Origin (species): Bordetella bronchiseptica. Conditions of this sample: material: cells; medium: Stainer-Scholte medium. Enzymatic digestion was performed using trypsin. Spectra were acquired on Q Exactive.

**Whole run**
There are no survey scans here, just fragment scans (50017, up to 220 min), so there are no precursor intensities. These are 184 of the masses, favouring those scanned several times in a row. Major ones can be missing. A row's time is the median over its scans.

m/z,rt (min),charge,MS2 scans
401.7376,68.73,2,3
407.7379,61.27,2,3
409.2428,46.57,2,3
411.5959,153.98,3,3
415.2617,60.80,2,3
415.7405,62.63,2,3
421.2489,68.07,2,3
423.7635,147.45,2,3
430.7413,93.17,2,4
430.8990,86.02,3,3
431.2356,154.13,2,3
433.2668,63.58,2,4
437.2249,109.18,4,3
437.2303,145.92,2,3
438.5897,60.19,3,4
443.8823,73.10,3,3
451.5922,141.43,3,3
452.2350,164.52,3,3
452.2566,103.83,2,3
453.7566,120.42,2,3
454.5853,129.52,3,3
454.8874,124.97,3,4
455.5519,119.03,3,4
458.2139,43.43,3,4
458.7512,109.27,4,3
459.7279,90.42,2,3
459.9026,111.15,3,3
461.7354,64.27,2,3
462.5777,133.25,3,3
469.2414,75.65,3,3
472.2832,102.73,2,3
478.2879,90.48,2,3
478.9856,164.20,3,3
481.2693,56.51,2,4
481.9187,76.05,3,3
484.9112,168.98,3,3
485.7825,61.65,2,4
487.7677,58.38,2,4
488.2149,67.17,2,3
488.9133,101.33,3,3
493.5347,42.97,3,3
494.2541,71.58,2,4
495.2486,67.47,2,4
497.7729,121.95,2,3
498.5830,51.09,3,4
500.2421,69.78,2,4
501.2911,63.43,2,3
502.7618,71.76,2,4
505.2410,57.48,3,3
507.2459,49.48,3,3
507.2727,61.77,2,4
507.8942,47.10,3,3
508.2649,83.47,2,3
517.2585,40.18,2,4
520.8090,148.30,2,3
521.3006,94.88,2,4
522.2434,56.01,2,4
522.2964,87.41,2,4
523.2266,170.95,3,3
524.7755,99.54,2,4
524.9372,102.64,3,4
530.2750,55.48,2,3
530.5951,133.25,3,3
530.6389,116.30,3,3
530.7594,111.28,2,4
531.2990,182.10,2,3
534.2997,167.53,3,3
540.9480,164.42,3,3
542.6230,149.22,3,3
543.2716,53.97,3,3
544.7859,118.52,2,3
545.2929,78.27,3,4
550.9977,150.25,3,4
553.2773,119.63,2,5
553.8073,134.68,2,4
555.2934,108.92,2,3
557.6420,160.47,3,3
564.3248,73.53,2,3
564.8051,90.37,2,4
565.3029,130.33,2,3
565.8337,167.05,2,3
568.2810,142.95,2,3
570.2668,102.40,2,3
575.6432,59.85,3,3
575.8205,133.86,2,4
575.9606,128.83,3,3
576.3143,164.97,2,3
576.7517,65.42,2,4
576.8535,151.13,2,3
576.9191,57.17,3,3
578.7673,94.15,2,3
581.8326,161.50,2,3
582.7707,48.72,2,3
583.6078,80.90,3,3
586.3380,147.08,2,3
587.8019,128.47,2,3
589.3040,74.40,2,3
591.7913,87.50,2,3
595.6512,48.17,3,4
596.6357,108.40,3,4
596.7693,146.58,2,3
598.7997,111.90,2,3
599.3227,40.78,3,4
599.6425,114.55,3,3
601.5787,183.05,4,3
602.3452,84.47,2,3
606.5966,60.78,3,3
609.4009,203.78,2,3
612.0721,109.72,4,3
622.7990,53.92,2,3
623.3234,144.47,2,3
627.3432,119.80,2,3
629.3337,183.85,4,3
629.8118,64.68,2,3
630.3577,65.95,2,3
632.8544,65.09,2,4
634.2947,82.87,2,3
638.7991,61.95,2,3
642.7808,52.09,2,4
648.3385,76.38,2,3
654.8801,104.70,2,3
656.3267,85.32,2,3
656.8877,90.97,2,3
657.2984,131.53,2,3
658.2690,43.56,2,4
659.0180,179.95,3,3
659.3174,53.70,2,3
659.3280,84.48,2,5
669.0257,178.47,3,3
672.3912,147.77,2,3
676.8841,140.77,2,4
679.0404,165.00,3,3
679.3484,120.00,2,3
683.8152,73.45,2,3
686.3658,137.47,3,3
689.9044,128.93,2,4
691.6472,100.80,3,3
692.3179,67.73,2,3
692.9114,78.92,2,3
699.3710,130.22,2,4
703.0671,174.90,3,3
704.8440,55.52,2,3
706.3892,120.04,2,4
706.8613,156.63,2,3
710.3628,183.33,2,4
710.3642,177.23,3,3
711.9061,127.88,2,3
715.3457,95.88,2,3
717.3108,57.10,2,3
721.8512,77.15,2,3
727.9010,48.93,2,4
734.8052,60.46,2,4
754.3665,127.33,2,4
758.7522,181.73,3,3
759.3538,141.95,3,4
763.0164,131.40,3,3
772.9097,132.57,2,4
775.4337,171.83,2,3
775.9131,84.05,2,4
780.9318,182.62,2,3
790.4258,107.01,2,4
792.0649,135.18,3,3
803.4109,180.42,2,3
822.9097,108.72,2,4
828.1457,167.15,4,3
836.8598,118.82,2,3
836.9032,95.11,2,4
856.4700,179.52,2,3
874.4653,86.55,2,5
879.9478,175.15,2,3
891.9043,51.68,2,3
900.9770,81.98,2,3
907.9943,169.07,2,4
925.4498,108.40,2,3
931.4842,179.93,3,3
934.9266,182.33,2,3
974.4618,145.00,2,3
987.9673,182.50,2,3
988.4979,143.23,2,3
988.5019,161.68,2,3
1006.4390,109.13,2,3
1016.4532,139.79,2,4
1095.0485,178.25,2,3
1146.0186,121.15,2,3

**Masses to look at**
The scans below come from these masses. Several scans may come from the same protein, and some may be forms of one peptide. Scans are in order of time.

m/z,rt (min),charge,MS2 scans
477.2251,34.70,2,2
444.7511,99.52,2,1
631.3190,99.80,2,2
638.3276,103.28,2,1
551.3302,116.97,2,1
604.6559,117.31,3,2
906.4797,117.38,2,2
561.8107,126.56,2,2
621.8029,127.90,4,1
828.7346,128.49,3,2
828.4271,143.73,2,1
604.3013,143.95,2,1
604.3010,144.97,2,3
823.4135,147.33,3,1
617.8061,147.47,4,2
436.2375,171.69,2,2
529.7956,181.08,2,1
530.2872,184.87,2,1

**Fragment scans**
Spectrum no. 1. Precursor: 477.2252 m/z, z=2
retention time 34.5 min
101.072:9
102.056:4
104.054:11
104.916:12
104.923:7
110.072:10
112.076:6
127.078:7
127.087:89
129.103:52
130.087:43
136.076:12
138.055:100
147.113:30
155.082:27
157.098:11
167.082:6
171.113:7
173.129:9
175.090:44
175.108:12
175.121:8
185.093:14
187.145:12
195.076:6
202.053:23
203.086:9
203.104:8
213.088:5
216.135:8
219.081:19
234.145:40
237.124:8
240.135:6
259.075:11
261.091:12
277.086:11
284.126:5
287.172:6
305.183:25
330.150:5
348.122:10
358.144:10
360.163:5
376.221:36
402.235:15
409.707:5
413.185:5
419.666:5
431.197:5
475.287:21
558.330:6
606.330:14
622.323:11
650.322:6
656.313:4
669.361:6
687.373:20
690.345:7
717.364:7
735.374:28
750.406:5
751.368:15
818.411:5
Annotated peaks: 102.056 is immonium E; 104.054 is immonium M; 129.103 is y1-H2O; 130.087 is y1-NH3; 147.113 is y1; 155.082 is b2-CH4SO; 216.135 is y2-H2O; 219.081 is b2; 234.145 is y2; 284.126 is b3-CH4SO; 287.172 is y3-H2O; 305.183 is y3; 348.122 is b3; 376.221 is y4; 431.197 is internal-EMVA; 475.287 is y5; 606.330 is y6; 656.313 is b7-CH4SO; 717.364 is y7-H2O; 735.374 is y7; 818.411 is y8-CH4SO
Interpretation: AM(+15.99)EMVAASK
ID confidence: 0.99
Lower-ranked matches: none close

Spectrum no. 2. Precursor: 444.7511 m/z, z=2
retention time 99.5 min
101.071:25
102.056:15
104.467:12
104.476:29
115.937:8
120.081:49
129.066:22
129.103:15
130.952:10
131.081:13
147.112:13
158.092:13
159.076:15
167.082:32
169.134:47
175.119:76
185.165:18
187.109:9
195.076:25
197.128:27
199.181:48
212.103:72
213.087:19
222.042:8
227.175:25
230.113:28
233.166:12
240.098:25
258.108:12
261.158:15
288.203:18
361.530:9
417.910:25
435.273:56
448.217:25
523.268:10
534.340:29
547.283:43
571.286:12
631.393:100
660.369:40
Annotated peaks: 101.071 is a1; 102.056 is immonium E; 120.081 is immonium F; 158.092 is y1-NH3; 175.119 is y1; 230.113 is a2; 240.098 is b2-H2O; 258.108 is b2; 288.203 is y2; 435.273 is y3; 534.340 is y4; 631.393 is y5
Interpretation: QEPVFLR
ID confidence: 0.99
Lower-ranked matches: none close

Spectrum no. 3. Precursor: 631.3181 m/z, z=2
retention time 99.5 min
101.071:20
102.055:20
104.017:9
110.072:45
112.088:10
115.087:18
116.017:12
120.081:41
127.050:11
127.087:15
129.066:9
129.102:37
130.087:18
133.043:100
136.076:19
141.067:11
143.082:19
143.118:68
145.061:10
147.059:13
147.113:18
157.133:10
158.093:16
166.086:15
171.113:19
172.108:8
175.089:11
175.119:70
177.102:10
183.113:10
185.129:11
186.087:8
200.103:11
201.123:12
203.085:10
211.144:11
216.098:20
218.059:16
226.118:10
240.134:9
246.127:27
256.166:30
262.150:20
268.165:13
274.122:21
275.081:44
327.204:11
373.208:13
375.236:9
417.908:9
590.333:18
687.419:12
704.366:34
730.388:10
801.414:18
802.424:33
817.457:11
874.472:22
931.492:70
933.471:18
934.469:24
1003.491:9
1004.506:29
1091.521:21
Annotated peaks: 112.088 is immonium R-NH3; 133.043 is immonium C(cam); 143.118 is a2; 158.093 is y1-NH3; 171.113 is b2; 175.119 is y1; 262.150 is y2; 275.081 is internal-C(+57.02)GG; 375.236 is y3; 590.333 is y5; 704.366 is y6; 817.457 is y7; 874.472 is y8; 931.492 is y9; 1091.521 is y10
Interpretation: GLC(+57.02)GGLNTNISR
ID confidence: 0.99
Lower-ranked matches: none close

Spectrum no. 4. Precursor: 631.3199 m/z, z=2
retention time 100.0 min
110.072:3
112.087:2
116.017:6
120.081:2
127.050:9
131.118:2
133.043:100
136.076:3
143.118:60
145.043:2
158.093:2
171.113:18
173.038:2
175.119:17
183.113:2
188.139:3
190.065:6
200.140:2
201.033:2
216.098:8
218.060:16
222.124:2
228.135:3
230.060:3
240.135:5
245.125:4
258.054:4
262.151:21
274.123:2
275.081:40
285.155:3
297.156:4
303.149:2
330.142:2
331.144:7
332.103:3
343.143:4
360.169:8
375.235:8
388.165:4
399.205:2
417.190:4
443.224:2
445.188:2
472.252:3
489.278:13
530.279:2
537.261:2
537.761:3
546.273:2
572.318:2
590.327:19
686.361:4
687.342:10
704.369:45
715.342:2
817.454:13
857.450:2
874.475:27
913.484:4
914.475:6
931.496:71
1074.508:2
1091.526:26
The same precursor as scan 3. Recurring here: that scan's y2, y3, y5, y6, y7, y8, y9 and y10.
Annotated peaks: 112.087 is immonium R-NH3; 133.043 is immonium C(cam); 143.118 is a2; 158.093 is y1-NH3; 171.113 is b2; 175.119 is y1; 190.065 is internal-C(+57.02)G-CO; 200.140 is internal-LN-CO; 216.098 is internal-NT; 218.060 is internal-C(+57.02)G; 228.135 is internal-LN; 245.125 is y2-NH3; 262.151 is y2; 274.123 is internal-LC(+57.02); 275.081 is internal-C(+57.02)GG; 285.155 is internal-GLN; 303.149 is a3; 330.142 is internal-NTN; 331.144 is b3; 360.169 is a4; 375.235 is y3; 388.165 is b4; 417.190 is a5; 443.224 is internal-LNTN; 445.188 is b5; 472.252 is y4-NH3; 489.278 is y4; 537.261 is y10-H2O++; 546.273 is y10++; 572.318 is y5-H2O; 590.327 is y5; 686.361 is y6-H2O; 687.342 is y6-NH3; 704.369 is y6; 817.454 is y7; 857.450 is y8-NH3; 874.475 is y8; 913.484 is y9-H2O; 914.475 is y9-NH3; 931.496 is y9; 1074.508 is y10-NH3; 1091.526 is y10
Interpretation: GLC(+57.02)GGLNTNISR
ID confidence: 0.99
Lower-ranked matches: none close

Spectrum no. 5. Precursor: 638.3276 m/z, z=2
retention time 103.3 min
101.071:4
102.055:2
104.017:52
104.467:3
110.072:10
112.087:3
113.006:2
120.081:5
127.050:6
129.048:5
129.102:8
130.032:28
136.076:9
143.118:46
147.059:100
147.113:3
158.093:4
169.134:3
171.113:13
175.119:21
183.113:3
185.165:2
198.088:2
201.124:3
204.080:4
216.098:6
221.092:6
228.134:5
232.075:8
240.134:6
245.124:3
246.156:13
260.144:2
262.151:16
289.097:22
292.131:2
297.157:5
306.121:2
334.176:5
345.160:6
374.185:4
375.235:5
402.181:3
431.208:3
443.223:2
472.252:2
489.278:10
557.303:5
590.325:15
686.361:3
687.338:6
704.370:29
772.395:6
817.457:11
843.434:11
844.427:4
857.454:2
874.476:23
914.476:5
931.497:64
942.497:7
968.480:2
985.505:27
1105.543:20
Compared with scan 4, the neutral mass is about 14.02 Da heavier. Recurring here: scan 4's y2, y3, y4, y5, y6, y7, y8 and y9. Moved by the same mass: scan 4's b3 to 345.160, b4 to 402.181, y10 to 1105.543.
Annotated peaks: 112.087 is immonium R-NH3; 143.118 is a2; 158.093 is y1-NH3; 171.113 is b2; 175.119 is y1; 183.113 is internal-IS-H2O; 198.088 is internal-NT-H2O; 201.124 is internal-IS; 204.080 is internal-C(+71.04)G-CO; 216.098 is internal-NT; 228.134 is internal-LN; 232.075 is internal-C(+71.04)G; 245.124 is y2-NH3; 262.151 is y2; 289.097 is internal-C(+71.04)GG; 345.160 is b3; 374.185 is a4; 375.235 is y3; 402.181 is b4; 443.223 is internal-LNTN; 472.252 is y4-NH3; 489.278 is y4; 590.325 is y5; 686.361 is y6-H2O; 687.338 is y6-NH3; 704.370 is y6; 817.457 is y7; 857.454 is y8-NH3; 874.476 is y8; 914.476 is y9-NH3; 931.497 is y9; 1105.543 is y10
Interpretation: GLC(+71.04)GGLNTNISR
ID confidence: 0.90
Lower-ranked matches: none close

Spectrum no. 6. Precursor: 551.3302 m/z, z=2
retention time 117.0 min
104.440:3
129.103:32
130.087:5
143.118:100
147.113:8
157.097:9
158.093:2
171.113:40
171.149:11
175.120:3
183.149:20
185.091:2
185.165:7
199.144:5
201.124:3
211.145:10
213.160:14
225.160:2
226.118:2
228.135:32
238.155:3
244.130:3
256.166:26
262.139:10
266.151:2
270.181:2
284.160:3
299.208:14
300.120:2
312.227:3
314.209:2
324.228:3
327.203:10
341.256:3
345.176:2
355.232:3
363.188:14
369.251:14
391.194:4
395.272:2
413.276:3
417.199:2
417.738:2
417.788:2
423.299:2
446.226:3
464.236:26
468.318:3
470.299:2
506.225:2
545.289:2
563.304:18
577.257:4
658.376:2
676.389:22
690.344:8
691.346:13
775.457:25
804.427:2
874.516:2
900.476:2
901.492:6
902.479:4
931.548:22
Annotated peaks: 129.103 is y1-H2O; 130.087 is y1-NH3; 143.118 is a2; 147.113 is y1; 157.097 is internal-VG; 171.113 is b2; 185.165 is internal-VL-CO; 201.124 is internal-VT; 213.160 is internal-VL; 228.135 is b3; 244.130 is y2-H2O; 256.166 is internal-VGV; 262.139 is y2; 299.208 is a4; 312.227 is internal-VVL; 314.209 is internal-LVT; 327.203 is b4; 345.176 is y3-H2O; 355.232 is internal-VGVV; 363.188 is y3; 369.251 is internal-GVVL; 413.276 is internal-VLVT; 417.199 is internal-VTTD; 446.226 is y4-H2O; 464.236 is y4; 545.289 is y5-H2O; 563.304 is y5; 658.376 is y6-H2O; 676.389 is y6; 775.457 is y7; 931.548 is y9
Interpretation: AVGVVLVTTDK
ID confidence: 0.99
Lower-ranked matches: none close
Likely also present: VVPILADESR [z=2] - 175.120 is y1; 199.144 is b2; 391.194 is y3; 577.257 is y5; 690.344 is y6; 900.476 is y8

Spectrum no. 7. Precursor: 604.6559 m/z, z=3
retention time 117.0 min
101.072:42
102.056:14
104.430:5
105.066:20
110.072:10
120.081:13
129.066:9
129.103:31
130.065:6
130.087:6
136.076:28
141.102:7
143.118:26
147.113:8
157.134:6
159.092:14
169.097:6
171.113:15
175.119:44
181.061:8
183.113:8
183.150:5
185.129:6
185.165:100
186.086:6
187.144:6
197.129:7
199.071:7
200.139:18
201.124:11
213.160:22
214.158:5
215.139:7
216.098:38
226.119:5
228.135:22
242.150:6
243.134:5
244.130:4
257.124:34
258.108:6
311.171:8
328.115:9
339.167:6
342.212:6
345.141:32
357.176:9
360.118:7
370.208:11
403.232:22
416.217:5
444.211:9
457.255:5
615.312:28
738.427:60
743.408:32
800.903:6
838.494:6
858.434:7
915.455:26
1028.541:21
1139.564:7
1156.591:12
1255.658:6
Annotated peaks: 101.072 is immonium Q; 102.056 is immonium E; 175.119 is y1; 185.165 is a2; 213.160 is b2; 339.167 is internal-QEV-H2O; 345.141 is internal-SQE; 357.176 is internal-QEV; 403.232 is y3; 444.211 is internal-VSQE; 615.312 is y5; 743.408 is y6; 858.434 is y7; 915.455 is y8; 1028.541 is y9; 1139.564 is y10-NH3; 1156.591 is y10; 1255.658 is y11
Interpretation: LVSQEVQLGDKPDLDR
ID confidence: 0.99
Lower-ranked matches: none close

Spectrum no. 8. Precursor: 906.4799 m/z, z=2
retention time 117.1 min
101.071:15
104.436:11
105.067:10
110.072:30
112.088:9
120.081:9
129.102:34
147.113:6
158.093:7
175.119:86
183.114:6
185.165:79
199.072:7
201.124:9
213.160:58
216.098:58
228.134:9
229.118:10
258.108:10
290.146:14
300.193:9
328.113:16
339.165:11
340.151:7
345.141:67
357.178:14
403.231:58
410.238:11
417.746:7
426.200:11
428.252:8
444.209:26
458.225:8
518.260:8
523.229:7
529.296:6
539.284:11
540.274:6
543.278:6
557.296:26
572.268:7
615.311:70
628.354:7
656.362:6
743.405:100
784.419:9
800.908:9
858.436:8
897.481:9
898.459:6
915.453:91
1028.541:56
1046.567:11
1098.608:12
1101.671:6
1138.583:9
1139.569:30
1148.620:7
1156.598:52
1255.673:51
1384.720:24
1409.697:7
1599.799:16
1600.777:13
Same neutral mass as scan 7, at another charge and at about the same time. Recurring here: scan 7's y3, y5, y6, y7, y8, y9, y10 and y11.
Annotated peaks: 101.071 is immonium Q; 112.088 is immonium R-NH3; 158.093 is y1-NH3; 175.119 is y1; 185.165 is a2; 201.124 is internal-EV-CO; 213.160 is b2; 216.098 is internal-SQ; 228.134 is internal-VQ; 229.118 is internal-EV; 258.108 is internal-QE; 290.146 is y2; 300.193 is b3; 339.165 is internal-QEV-H2O; 345.141 is internal-SQE; 357.178 is internal-QEV; 403.231 is y3; 410.238 is b4-H2O; 428.252 is b4; 444.209 is internal-VSQE; 458.225 is y8++; 518.260 is y4; 529.296 is a5; 539.284 is b5-H2O; 540.274 is b5-NH3; 557.296 is b5; 615.311 is y5; 656.362 is b6; 743.405 is y6; 784.419 is b7; 858.436 is y7; 897.481 is precursor-H2O++; 915.453 is y8; 1028.541 is y9; 1138.583 is y10-H2O; 1139.569 is y10-NH3; 1156.598 is y10; 1255.673 is y11; 1384.720 is y12; 1599.799 is y14
Interpretation: LVSQEVQLGDKPDLDR
ID confidence: 0.99
Lower-ranked matches: none close

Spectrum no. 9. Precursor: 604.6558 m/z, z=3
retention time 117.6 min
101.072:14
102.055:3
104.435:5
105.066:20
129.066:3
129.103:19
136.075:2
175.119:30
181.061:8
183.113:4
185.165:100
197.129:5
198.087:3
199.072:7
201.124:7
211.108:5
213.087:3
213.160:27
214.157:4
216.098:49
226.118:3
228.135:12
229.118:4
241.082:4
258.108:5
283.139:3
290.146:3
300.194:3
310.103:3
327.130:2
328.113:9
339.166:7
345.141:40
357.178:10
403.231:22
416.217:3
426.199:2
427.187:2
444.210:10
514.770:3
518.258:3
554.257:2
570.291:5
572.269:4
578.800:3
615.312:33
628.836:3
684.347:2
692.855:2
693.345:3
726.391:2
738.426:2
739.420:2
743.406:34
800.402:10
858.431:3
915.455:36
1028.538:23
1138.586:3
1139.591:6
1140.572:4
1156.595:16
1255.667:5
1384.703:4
Same precursor as scan 7. Shared peaks include that scan's y3, y5, y6, y7, y8, y9, y10 and y11.
Annotated peaks: 101.072 is immonium Q; 102.055 is immonium E; 175.119 is y1; 185.165 is a2; 198.087 is internal-SQ-H2O; 201.124 is internal-EV-CO; 211.108 is internal-EV-H2O; 213.087 is internal-PD; 213.160 is b2; 216.098 is internal-SQ; 228.135 is internal-VQ; 229.118 is internal-EV; 258.108 is internal-QE; 290.146 is y2; 300.194 is b3; 327.130 is internal-SQE-H2O; 339.166 is internal-QEV-H2O; 345.141 is internal-SQE; 357.178 is internal-QEV; 403.231 is y3; 444.210 is internal-VSQE; 514.770 is y9++; 518.258 is y4; 570.291 is y10-NH3++; 578.800 is y10++; 615.312 is y5; 684.347 is y12-NH3++; 692.855 is y12++; 743.406 is y6; 800.402 is y14++; 858.431 is y7; 915.455 is y8; 1028.538 is y9; 1138.586 is y10-H2O; 1156.595 is y10; 1255.667 is y11; 1384.703 is y12
Interpretation: LVSQEVQLGDKPDLDR
ID confidence: 0.99
Lower-ranked matches: none close

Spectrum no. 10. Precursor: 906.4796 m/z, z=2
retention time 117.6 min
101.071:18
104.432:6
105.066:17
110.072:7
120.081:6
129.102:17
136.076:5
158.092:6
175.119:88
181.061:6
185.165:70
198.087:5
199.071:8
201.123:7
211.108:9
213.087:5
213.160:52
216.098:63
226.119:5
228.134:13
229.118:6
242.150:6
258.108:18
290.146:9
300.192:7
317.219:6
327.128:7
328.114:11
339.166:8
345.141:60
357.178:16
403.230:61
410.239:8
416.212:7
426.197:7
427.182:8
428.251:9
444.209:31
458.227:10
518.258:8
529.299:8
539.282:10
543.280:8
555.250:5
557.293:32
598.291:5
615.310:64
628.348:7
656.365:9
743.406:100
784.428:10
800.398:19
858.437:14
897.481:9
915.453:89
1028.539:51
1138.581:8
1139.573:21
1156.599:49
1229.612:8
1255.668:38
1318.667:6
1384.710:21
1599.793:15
The same precursor as scan 8. Recurring here: scan 8's y7, y8, y8++, y9, y10, y11, y12 and y14.
Annotated peaks: 101.071 is immonium Q; 158.092 is y1-NH3; 175.119 is y1; 185.165 is a2; 198.087 is internal-SQ-H2O; 201.123 is internal-EV-CO; 211.108 is internal-EV-H2O; 213.087 is internal-PD; 213.160 is b2; 216.098 is internal-SQ; 228.134 is internal-VQ; 229.118 is internal-EV; 242.150 is internal-QL; 258.108 is internal-QE; 290.146 is y2; 300.192 is b3; 327.128 is internal-SQE-H2O; 339.166 is internal-QEV-H2O; 345.141 is internal-SQE; 357.178 is internal-QEV; 403.230 is y3; 410.239 is b4-H2O; 428.251 is b4; 444.209 is internal-VSQE; 458.227 is y8++; 518.258 is y4; 529.299 is a5; 539.282 is b5-H2O; 557.293 is b5; 615.310 is y5; 656.365 is b6; 743.406 is y6; 784.428 is b7; 800.398 is y14++; 858.437 is y7; 897.481 is precursor-H2O++; 915.453 is y8; 1028.539 is y9; 1138.581 is y10-H2O; 1139.573 is y10-NH3; 1156.599 is y10; 1255.668 is y11; 1384.710 is y12; 1599.793 is y14
Interpretation: LVSQEVQLGDKPDLDR
ID confidence: 0.99
Lower-ranked matches: none close

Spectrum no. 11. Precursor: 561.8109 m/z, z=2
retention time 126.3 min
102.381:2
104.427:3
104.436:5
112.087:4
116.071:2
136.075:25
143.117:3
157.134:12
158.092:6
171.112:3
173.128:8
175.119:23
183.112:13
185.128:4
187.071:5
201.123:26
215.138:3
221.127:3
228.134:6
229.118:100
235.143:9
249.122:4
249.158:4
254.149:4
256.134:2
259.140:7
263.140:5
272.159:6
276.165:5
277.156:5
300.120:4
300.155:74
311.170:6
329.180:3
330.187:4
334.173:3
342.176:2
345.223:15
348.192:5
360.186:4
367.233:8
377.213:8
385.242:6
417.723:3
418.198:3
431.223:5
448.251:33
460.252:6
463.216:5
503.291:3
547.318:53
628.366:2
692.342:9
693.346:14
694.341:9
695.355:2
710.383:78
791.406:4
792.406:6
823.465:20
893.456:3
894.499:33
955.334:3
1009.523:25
Annotated peaks: 112.087 is immonium R-NH3; 136.075 is immonium Y; 143.117 is internal-VA-CO; 157.134 is internal-AL-CO; 158.092 is y1-NH3; 171.112 is internal-VA; 175.119 is y1; 185.128 is internal-AL; 187.071 is internal-DA; 201.123 is a2; 229.118 is b2; 235.143 is internal-YV-CO; 249.158 is internal-LY-CO; 259.140 is y2-NH3; 263.140 is internal-YV; 272.159 is a3; 276.165 is y2; 277.156 is internal-LY; 300.155 is b3; 334.173 is internal-YVA; 348.192 is internal-ALY; 360.186 is y3-NH3; 377.213 is y3; 431.223 is y4-NH3; 448.251 is y4; 463.216 is internal-DALY; 547.318 is y5; 693.346 is y6-NH3; 710.383 is y6; 823.465 is y7; 894.499 is y8; 1009.523 is y9
Interpretation: IDALYVATTR
ID confidence: 0.99
Lower-ranked matches: none close

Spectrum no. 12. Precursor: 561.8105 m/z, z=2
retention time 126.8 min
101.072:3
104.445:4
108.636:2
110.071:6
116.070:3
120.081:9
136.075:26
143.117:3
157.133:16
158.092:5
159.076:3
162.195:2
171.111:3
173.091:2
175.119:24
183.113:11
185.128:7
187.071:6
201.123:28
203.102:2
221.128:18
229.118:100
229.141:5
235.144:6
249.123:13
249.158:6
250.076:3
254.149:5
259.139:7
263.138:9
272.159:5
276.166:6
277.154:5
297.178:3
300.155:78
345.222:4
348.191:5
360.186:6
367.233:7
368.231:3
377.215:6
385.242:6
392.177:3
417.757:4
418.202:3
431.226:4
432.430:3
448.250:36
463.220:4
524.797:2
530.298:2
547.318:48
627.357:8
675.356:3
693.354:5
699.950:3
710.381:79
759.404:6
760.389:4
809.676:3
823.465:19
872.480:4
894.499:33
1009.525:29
Same precursor as scan 11. Recurring here: scan 11's y2, y3, y4, y5, y6, y7, y8 and y9.
Annotated peaks: 136.075 is immonium Y; 143.117 is internal-VA-CO; 157.133 is internal-AL-CO; 158.092 is y1-NH3; 159.076 is internal-DA-CO; 171.111 is internal-VA; 173.091 is internal-AT; 175.119 is y1; 185.128 is internal-AL; 187.071 is internal-DA; 201.123 is a2; 203.102 is internal-TT; 229.118 is b2; 235.144 is internal-YV-CO; 249.158 is internal-LY-CO; 259.139 is y2-NH3; 263.138 is internal-YV; 272.159 is a3; 276.166 is y2; 277.154 is internal-LY; 300.155 is b3; 348.191 is internal-ALY; 360.186 is y3-NH3; 377.215 is y3; 431.226 is y4-NH3; 448.250 is y4; 463.220 is internal-DALY; 547.318 is y5; 693.354 is y6-NH3; 710.381 is y6; 823.465 is y7; 894.499 is y8; 1009.525 is y9
Interpretation: IDALYVATTR
ID confidence: 0.99
Lower-ranked matches: none close

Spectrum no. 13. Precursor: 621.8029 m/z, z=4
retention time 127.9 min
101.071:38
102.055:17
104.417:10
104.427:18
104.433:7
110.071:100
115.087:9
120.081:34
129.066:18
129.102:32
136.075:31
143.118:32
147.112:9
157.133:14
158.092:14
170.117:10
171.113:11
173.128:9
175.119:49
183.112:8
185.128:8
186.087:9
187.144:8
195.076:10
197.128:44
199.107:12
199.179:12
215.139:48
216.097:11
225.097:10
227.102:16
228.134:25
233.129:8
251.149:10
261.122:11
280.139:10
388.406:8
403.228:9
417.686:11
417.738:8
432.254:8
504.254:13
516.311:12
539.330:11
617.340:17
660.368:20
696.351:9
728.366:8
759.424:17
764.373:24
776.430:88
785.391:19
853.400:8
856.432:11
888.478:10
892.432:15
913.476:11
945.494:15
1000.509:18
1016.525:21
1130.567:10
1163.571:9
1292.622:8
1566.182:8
Annotated peaks: 101.071 is immonium Q; 102.055 is a1; 110.071 is immonium H; 136.075 is immonium Y; 157.133 is internal-IA-CO; 158.092 is y1-NH3; 175.119 is y1; 185.128 is internal-IA; 186.087 is internal-AN; 199.107 is internal-PE-CO; 215.139 is a2; 225.097 is internal-SH; 227.102 is internal-PE; 233.129 is internal-PY-CO; 251.149 is internal-HL; 261.122 is internal-PY; 280.139 is internal-AAH; 403.228 is y3; 504.254 is b5-H2O; 516.311 is y4; 617.340 is b6-H2O; 764.373 is b7-H2O; 776.430 is y6; 892.432 is b8-H2O; 913.476 is y7; 1000.509 is y8; 1163.571 is y9; 1292.622 is y10
Interpretation: EIAAHLM(+15.99)QANPEYSHPYLVER
ID confidence: 0.90
Lower-ranked matches: none close

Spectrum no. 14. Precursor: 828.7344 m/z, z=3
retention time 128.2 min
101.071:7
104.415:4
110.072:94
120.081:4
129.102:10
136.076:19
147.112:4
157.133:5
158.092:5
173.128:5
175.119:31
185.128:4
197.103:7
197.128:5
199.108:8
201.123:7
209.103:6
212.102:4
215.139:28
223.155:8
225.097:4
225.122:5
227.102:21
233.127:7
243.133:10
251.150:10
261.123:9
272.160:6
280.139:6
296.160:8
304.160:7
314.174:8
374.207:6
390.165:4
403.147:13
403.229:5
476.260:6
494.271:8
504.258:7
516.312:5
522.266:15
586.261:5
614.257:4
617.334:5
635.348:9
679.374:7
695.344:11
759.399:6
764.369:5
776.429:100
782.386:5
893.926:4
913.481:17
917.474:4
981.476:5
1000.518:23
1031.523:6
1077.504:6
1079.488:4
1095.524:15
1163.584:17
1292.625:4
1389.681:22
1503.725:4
The same neutral mass as scan 13, in a different charge state and at about the same time. Shared peaks include scan 13's y1, y3, y4, y6, y7, y8, y9 and y10.
Annotated peaks: 101.071 is immonium Q; 110.072 is immonium H; 136.076 is immonium Y; 157.133 is internal-IA-CO; 158.092 is y1-NH3; 175.119 is y1; 185.128 is internal-IA; 197.103 is internal-SH-CO; 199.108 is internal-PE-CO; 209.103 is internal-AH; 212.102 is internal-NP; 215.139 is a2; 223.155 is internal-HL-CO; 225.097 is internal-SH; 225.122 is b2-H2O; 227.102 is internal-PE; 233.127 is internal-PY-CO; 243.133 is b2; 251.150 is internal-HL; 261.123 is internal-PY; 280.139 is internal-AAH; 296.160 is b3-H2O; 304.160 is y2; 314.174 is b3; 374.207 is internal-PYL; 390.165 is internal-PEY; 403.229 is y3; 494.271 is a5; 504.258 is b5-H2O; 516.312 is y4; 522.266 is b5; 614.257 is internal-PEYSH; 617.334 is b6-H2O; 635.348 is b6; 679.374 is y5; 695.344 is y11++; 759.399 is y6-NH3; 764.369 is b7-H2O; 776.429 is y6; 782.386 is b7; 913.481 is y7; 981.476 is b9; 1000.518 is y8; 1031.523 is b10-CH4SO; 1077.504 is b10-H2O; 1095.524 is b10; 1163.584 is y9; 1292.625 is y10; 1389.681 is y11; 1503.725 is y12
Interpretation: EIAAHLM(+15.99)QANPEYSHPYLVER
ID confidence: 0.99
Lower-ranked matches: none close

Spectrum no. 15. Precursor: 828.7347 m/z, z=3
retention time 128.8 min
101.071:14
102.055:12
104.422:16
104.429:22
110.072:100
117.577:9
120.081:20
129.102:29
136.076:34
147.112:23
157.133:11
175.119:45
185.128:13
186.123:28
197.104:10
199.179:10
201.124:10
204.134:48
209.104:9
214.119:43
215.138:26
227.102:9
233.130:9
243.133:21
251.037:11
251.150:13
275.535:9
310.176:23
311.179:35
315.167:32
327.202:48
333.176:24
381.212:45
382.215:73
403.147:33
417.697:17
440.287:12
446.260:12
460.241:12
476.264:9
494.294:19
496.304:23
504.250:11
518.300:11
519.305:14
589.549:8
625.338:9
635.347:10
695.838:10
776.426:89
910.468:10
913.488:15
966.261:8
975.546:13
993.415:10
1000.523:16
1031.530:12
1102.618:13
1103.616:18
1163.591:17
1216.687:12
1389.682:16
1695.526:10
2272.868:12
The same neutral mass as scan 13, in a different charge state. Recurring here: scan 13's y1, y6, y7, y8 and y9.
Annotated peaks: 101.071 is immonium Q; 102.055 is a1; 110.072 is immonium H; 136.076 is immonium Y; 175.119 is y1; 215.138 is a2; 243.133 is b2; 504.250 is b5-H2O; 635.347 is b6; 776.426 is y6; 913.488 is y7; 1000.523 is y8; 1031.530 is b10-CH4SO; 1163.591 is y9; 1389.682 is y11
Interpretation: EIAAHLM(+15.99)QANPEYSHPYLVER
ID confidence: 0.90
Lower-ranked matches: none close

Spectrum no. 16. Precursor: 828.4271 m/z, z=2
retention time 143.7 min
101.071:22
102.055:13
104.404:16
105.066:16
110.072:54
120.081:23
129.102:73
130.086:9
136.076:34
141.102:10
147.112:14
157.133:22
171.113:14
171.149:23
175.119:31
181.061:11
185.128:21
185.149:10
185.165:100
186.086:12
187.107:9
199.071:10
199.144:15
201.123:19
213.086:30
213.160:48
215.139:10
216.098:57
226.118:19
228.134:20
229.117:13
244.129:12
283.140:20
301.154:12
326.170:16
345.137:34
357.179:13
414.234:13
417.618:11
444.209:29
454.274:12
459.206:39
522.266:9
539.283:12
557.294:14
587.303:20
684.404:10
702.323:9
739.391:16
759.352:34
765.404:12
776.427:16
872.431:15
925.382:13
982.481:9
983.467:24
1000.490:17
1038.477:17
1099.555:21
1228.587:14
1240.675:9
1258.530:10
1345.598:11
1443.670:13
Against scan 10, this peptide measures about 156.11 Da lighter. Recurring here: that scan's b2 and b5. Shifted by that mass: scan 10's y5 to 459.206 (y4 here), y6 to 587.303 (y5 here), y7 to 702.323 (y6 here), y8 to 759.352 (y7 here), y9 to 872.431 (y8 here).
Annotated peaks: 101.071 is immonium Q; 102.055 is immonium E; 185.165 is a2; 213.160 is b2; 229.117 is y2-H2O; 326.170 is internal-PDL; 345.137 is internal-SQE; 414.234 is internal-LGDK; 444.209 is internal-VSQE; 459.206 is y4; 539.283 is b5-H2O; 557.294 is b5; 587.303 is y5; 702.323 is y6; 759.352 is y7; 872.431 is y8; 982.481 is y9-H2O; 983.467 is y9-NH3; 1000.490 is y9; 1099.555 is y10; 1228.587 is y11; 1443.670 is y13
Interpretation: LVSQEVQLGDKPDLD
ID confidence: 0.99
Lower-ranked matches: none close

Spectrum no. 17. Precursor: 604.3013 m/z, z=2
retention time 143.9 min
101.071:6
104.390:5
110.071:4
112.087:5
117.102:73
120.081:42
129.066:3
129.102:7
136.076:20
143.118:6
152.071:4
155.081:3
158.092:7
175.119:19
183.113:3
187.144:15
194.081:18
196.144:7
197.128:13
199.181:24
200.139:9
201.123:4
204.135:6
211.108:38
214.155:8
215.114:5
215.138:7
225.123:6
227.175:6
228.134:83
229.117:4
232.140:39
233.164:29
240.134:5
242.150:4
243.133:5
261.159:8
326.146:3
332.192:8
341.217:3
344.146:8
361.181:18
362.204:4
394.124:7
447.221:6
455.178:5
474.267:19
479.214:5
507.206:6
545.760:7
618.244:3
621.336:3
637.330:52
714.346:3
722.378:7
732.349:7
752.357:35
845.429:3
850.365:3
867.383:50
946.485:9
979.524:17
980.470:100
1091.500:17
Annotated peaks: 101.071 is immonium Q; 112.087 is immonium R-NH3; 136.076 is immonium Y; 158.092 is y1-NH3; 175.119 is y1; 200.139 is a2; 201.123 is internal-LD-CO; 211.108 is b2-NH3; 214.155 is internal-QL-CO; 215.114 is y2-NH3; 215.138 is internal-LE-CO; 225.123 is internal-LE-H2O; 228.134 is b2; 229.117 is internal-LD; 232.140 is y2; 242.150 is internal-QL; 243.133 is internal-LE; 341.217 is b3; 344.146 is internal-LDD; 361.181 is y3; 394.124 is internal-DDY; 474.267 is y4; 507.206 is internal-LDDY; 545.760 is y9-H2O++; 637.330 is y5; 752.357 is y6; 850.365 is y7-NH3; 867.383 is y7; 980.470 is y8; 1091.500 is y9-NH3
Interpretation: VQLDDYLEGR
ID confidence: 0.99
Lower-ranked matches: none close

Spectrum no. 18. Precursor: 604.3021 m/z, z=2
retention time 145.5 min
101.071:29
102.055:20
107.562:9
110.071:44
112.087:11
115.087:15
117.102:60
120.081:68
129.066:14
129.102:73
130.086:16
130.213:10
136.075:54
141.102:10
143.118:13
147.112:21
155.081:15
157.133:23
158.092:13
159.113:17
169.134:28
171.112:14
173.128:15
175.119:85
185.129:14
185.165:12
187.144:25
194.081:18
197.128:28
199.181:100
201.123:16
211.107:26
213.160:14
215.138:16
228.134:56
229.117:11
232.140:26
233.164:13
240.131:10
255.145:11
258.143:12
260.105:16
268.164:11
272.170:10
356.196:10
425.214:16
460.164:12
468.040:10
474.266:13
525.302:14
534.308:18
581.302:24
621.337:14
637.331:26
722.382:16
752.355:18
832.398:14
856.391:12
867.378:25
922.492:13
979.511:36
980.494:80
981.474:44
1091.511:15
Same precursor as scan 17, but 2 min later. Shared peaks include that scan's b2, y1, y2, y4, y5, y6 and y7.
Annotated peaks: 101.071 is immonium Q; 102.055 is immonium E; 112.087 is immonium R-NH3; 136.075 is immonium Y; 158.092 is y1-NH3; 175.119 is y1; 211.107 is b2-NH3; 228.134 is b2; 232.140 is y2; 474.266 is y4; 637.331 is y5; 752.355 is y6; 867.378 is y7
Interpretation: VQLDDYLEGR
ID confidence: 0.99
Lower-ranked matches: none close

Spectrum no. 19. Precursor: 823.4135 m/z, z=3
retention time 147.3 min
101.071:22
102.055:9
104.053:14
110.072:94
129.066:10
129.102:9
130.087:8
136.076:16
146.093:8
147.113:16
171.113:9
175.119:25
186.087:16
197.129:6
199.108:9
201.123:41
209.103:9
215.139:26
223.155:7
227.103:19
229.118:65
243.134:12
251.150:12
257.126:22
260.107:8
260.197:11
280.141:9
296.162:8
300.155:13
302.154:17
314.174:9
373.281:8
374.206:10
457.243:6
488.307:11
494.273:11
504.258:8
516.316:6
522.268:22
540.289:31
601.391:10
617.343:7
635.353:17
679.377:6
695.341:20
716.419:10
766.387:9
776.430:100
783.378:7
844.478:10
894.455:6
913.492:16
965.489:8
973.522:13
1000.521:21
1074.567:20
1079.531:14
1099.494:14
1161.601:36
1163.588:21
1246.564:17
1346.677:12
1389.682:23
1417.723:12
Relative to scan 14, this peptide measures about 15.96 Da lighter. Recurring here: scan 14's y4, y5, y6, y7, y8, y9, y11 and y11++.
Annotated peaks: 101.071 is immonium Q; 102.055 is a1; 104.053 is immonium M; 110.072 is immonium H; 136.076 is immonium Y; 175.119 is y1; 186.087 is internal-AN; 199.108 is internal-PE-CO; 201.123 is internal-VE-CO; 209.103 is internal-AH; 215.139 is a2; 223.155 is internal-HL-CO; 227.103 is internal-PE; 229.118 is internal-VE; 243.134 is b2; 251.150 is internal-HL; 260.107 is internal-MQ; 280.141 is internal-AAH; 296.162 is b3-H2O; 314.174 is b3; 374.206 is internal-PYL; 457.243 is y7++; 494.273 is a5; 504.258 is b5-H2O; 516.316 is y4; 522.268 is b5; 617.343 is b6-H2O; 635.353 is b6; 679.377 is y5; 695.341 is y11++; 766.387 is b7; 776.430 is y6; 894.455 is b8; 913.492 is y7; 965.489 is b9; 1000.521 is y8; 1079.531 is b10; 1163.588 is y9; 1389.682 is y11
Interpretation: EIAAHLMQANPEYSHPYLVER
ID confidence: 0.90
Lower-ranked matches: none close
Likely also present: VAMVFGQMNEPPGNR [z=2] - 171.113 is b2; 302.154 is b3; 540.289 is y5; 783.378 is y7; 1099.494 is y10; 1246.564 is y11

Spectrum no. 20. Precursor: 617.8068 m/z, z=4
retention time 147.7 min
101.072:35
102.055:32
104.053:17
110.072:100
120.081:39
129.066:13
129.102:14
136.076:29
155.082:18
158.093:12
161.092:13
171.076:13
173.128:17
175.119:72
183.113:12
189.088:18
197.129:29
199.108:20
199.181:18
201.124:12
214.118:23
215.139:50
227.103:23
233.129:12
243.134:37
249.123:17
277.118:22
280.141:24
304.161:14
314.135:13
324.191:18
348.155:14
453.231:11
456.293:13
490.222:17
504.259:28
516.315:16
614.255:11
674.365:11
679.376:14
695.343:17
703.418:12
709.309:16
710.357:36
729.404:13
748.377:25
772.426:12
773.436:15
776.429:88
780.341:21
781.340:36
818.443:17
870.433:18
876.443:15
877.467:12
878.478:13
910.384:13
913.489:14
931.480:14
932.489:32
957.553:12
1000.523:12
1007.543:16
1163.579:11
The same neutral mass as scan 19, in a different charge state and at about the same time. The peaks in common include scan 19's y1, y4, y5, y6, y7, y8, y9 and y11++.
Annotated peaks: 101.072 is immonium Q; 102.055 is a1; 104.053 is immonium M; 110.072 is immonium H; 136.076 is immonium Y; 158.093 is y1-NH3; 175.119 is y1; 199.108 is internal-PE-CO; 215.139 is a2; 227.103 is internal-PE; 243.134 is b2; 280.141 is internal-AAH; 304.161 is y2; 453.231 is internal-AHLM; 504.259 is b5-H2O; 516.315 is y4; 614.255 is internal-PEYSH; 679.376 is y5; 695.343 is y11++; 748.377 is b7-H2O; 776.429 is y6; 876.443 is b8-H2O; 913.489 is y7; 1000.523 is y8; 1163.579 is y9
Interpretation: EIAAHLMQANPEYSHPYLVER
ID confidence: 0.99
Lower-ranked matches: none close

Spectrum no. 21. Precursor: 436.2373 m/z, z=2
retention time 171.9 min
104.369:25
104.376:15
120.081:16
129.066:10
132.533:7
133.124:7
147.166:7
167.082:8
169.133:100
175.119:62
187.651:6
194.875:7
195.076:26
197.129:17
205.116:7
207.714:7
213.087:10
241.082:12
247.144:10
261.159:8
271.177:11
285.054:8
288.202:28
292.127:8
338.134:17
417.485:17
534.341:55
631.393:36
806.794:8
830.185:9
Relative to scan 2, this peptide measures about 17.03 Da lighter. Recurring here: that scan's y1, y2, y4 and y5. Shifted by that mass: scan 2's b2 to 241.082.
Annotated peaks: 120.081 is immonium F; 169.133 is internal-PV-CO; 175.119 is y1; 197.129 is internal-PV; 213.087 is a2; 241.082 is b2; 247.144 is internal-VF; 261.159 is internal-FL; 271.177 is y2-NH3; 288.202 is y2; 338.134 is b3; 534.341 is y4; 631.393 is y5
Interpretation: (-17.03)-QEPVFLR
ID confidence: 0.99
Lower-ranked matches: none close

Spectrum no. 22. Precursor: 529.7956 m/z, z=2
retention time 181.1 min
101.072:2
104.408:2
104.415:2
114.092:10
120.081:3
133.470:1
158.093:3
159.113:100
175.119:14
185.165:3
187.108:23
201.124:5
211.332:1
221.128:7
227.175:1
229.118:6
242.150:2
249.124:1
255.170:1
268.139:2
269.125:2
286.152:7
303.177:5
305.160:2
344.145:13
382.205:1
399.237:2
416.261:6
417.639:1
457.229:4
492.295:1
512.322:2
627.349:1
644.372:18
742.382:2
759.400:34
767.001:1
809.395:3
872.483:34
Annotated peaks: 101.072 is immonium Q; 158.093 is y1-NH3; 159.113 is a2; 175.119 is y1; 187.108 is b2; 201.124 is internal-ID-CO; 227.175 is internal-LL; 229.118 is internal-ID; 242.150 is internal-LQ; 286.152 is y2-NH3; 303.177 is y2; 344.145 is internal-IDD; 399.237 is y3-NH3; 416.261 is y3; 457.229 is internal-IDDL; 512.322 is y4-NH3; 627.349 is y5-NH3; 644.372 is y5; 759.400 is y6; 872.483 is y7
Interpretation: SVIDDLLQR
ID confidence: 0.99
Lower-ranked matches: none close

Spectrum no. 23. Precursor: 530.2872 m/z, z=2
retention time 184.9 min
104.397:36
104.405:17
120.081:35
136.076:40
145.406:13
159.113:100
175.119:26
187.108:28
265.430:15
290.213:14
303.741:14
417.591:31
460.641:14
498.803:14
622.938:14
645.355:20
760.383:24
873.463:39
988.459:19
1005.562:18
Relative to scan 22, the neutral mass is about 0.98 Da heavier. The peaks in common include that scan's b2 and y1. Moved by the same mass: scan 22's y5 to 645.355, y6 to 760.383, y7 to 873.463.
Annotated peaks: 159.113 is a2; 175.119 is y1; 187.108 is b2; 645.355 is y5; 760.383 is y6; 873.463 is y7
Interpretation: SVIDDLLQ(+0.98)R
ID confidence: 0.95
Lower-ranked matches: none close

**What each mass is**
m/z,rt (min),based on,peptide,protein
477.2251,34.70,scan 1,AM(+15.99)EMVAASK,atpG
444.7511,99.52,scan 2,QEPVFLR,atpG
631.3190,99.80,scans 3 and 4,GLC(+57.02)GGLNTNISR,atpG
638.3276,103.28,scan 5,GLC(+71.04)GGLNTNISR,atpG
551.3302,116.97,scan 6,AVGVVLVTTDK,atpG
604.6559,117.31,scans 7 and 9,LVSQEVQLGDKPDLDR,atpG
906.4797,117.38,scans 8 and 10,LVSQEVQLGDKPDLDR,atpG
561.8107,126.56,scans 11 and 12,IDALYVATTR,atpG
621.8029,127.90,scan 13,EIAAHLM(+15.99)QANPEYSHPYLVER,atpG
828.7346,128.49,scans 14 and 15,EIAAHLM(+15.99)QANPEYSHPYLVER,atpG
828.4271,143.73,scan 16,LVSQEVQLGDKPDLD,atpG
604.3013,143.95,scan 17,VQLDDYLEGR,atpG
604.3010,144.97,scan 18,VQLDDYLEGR,atpG
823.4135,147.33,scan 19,EIAAHLMQANPEYSHPYLVER,atpG
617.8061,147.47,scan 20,EIAAHLMQANPEYSHPYLVER,atpG
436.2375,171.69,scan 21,(-17.03)-QEPVFLR,atpG
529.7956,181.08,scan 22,SVIDDLLQR,atpG
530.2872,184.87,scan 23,SVIDDLLQ(+0.98)R,atpG

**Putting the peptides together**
- Scans 1, 2, 3, 4, 5, 6, 7, 8, 9, 10, 11, 12, 13, 14, 15, 16, 17, 18, 19, 20, 21, 22 and 23: 10 peptides of ATP synthase gamma chain (atpG, Q7WEM8). These scans cover residues 23-31, 51-71, 75-97, 133-148, 155-174, 181-187 and 228-236 of its 301 residues.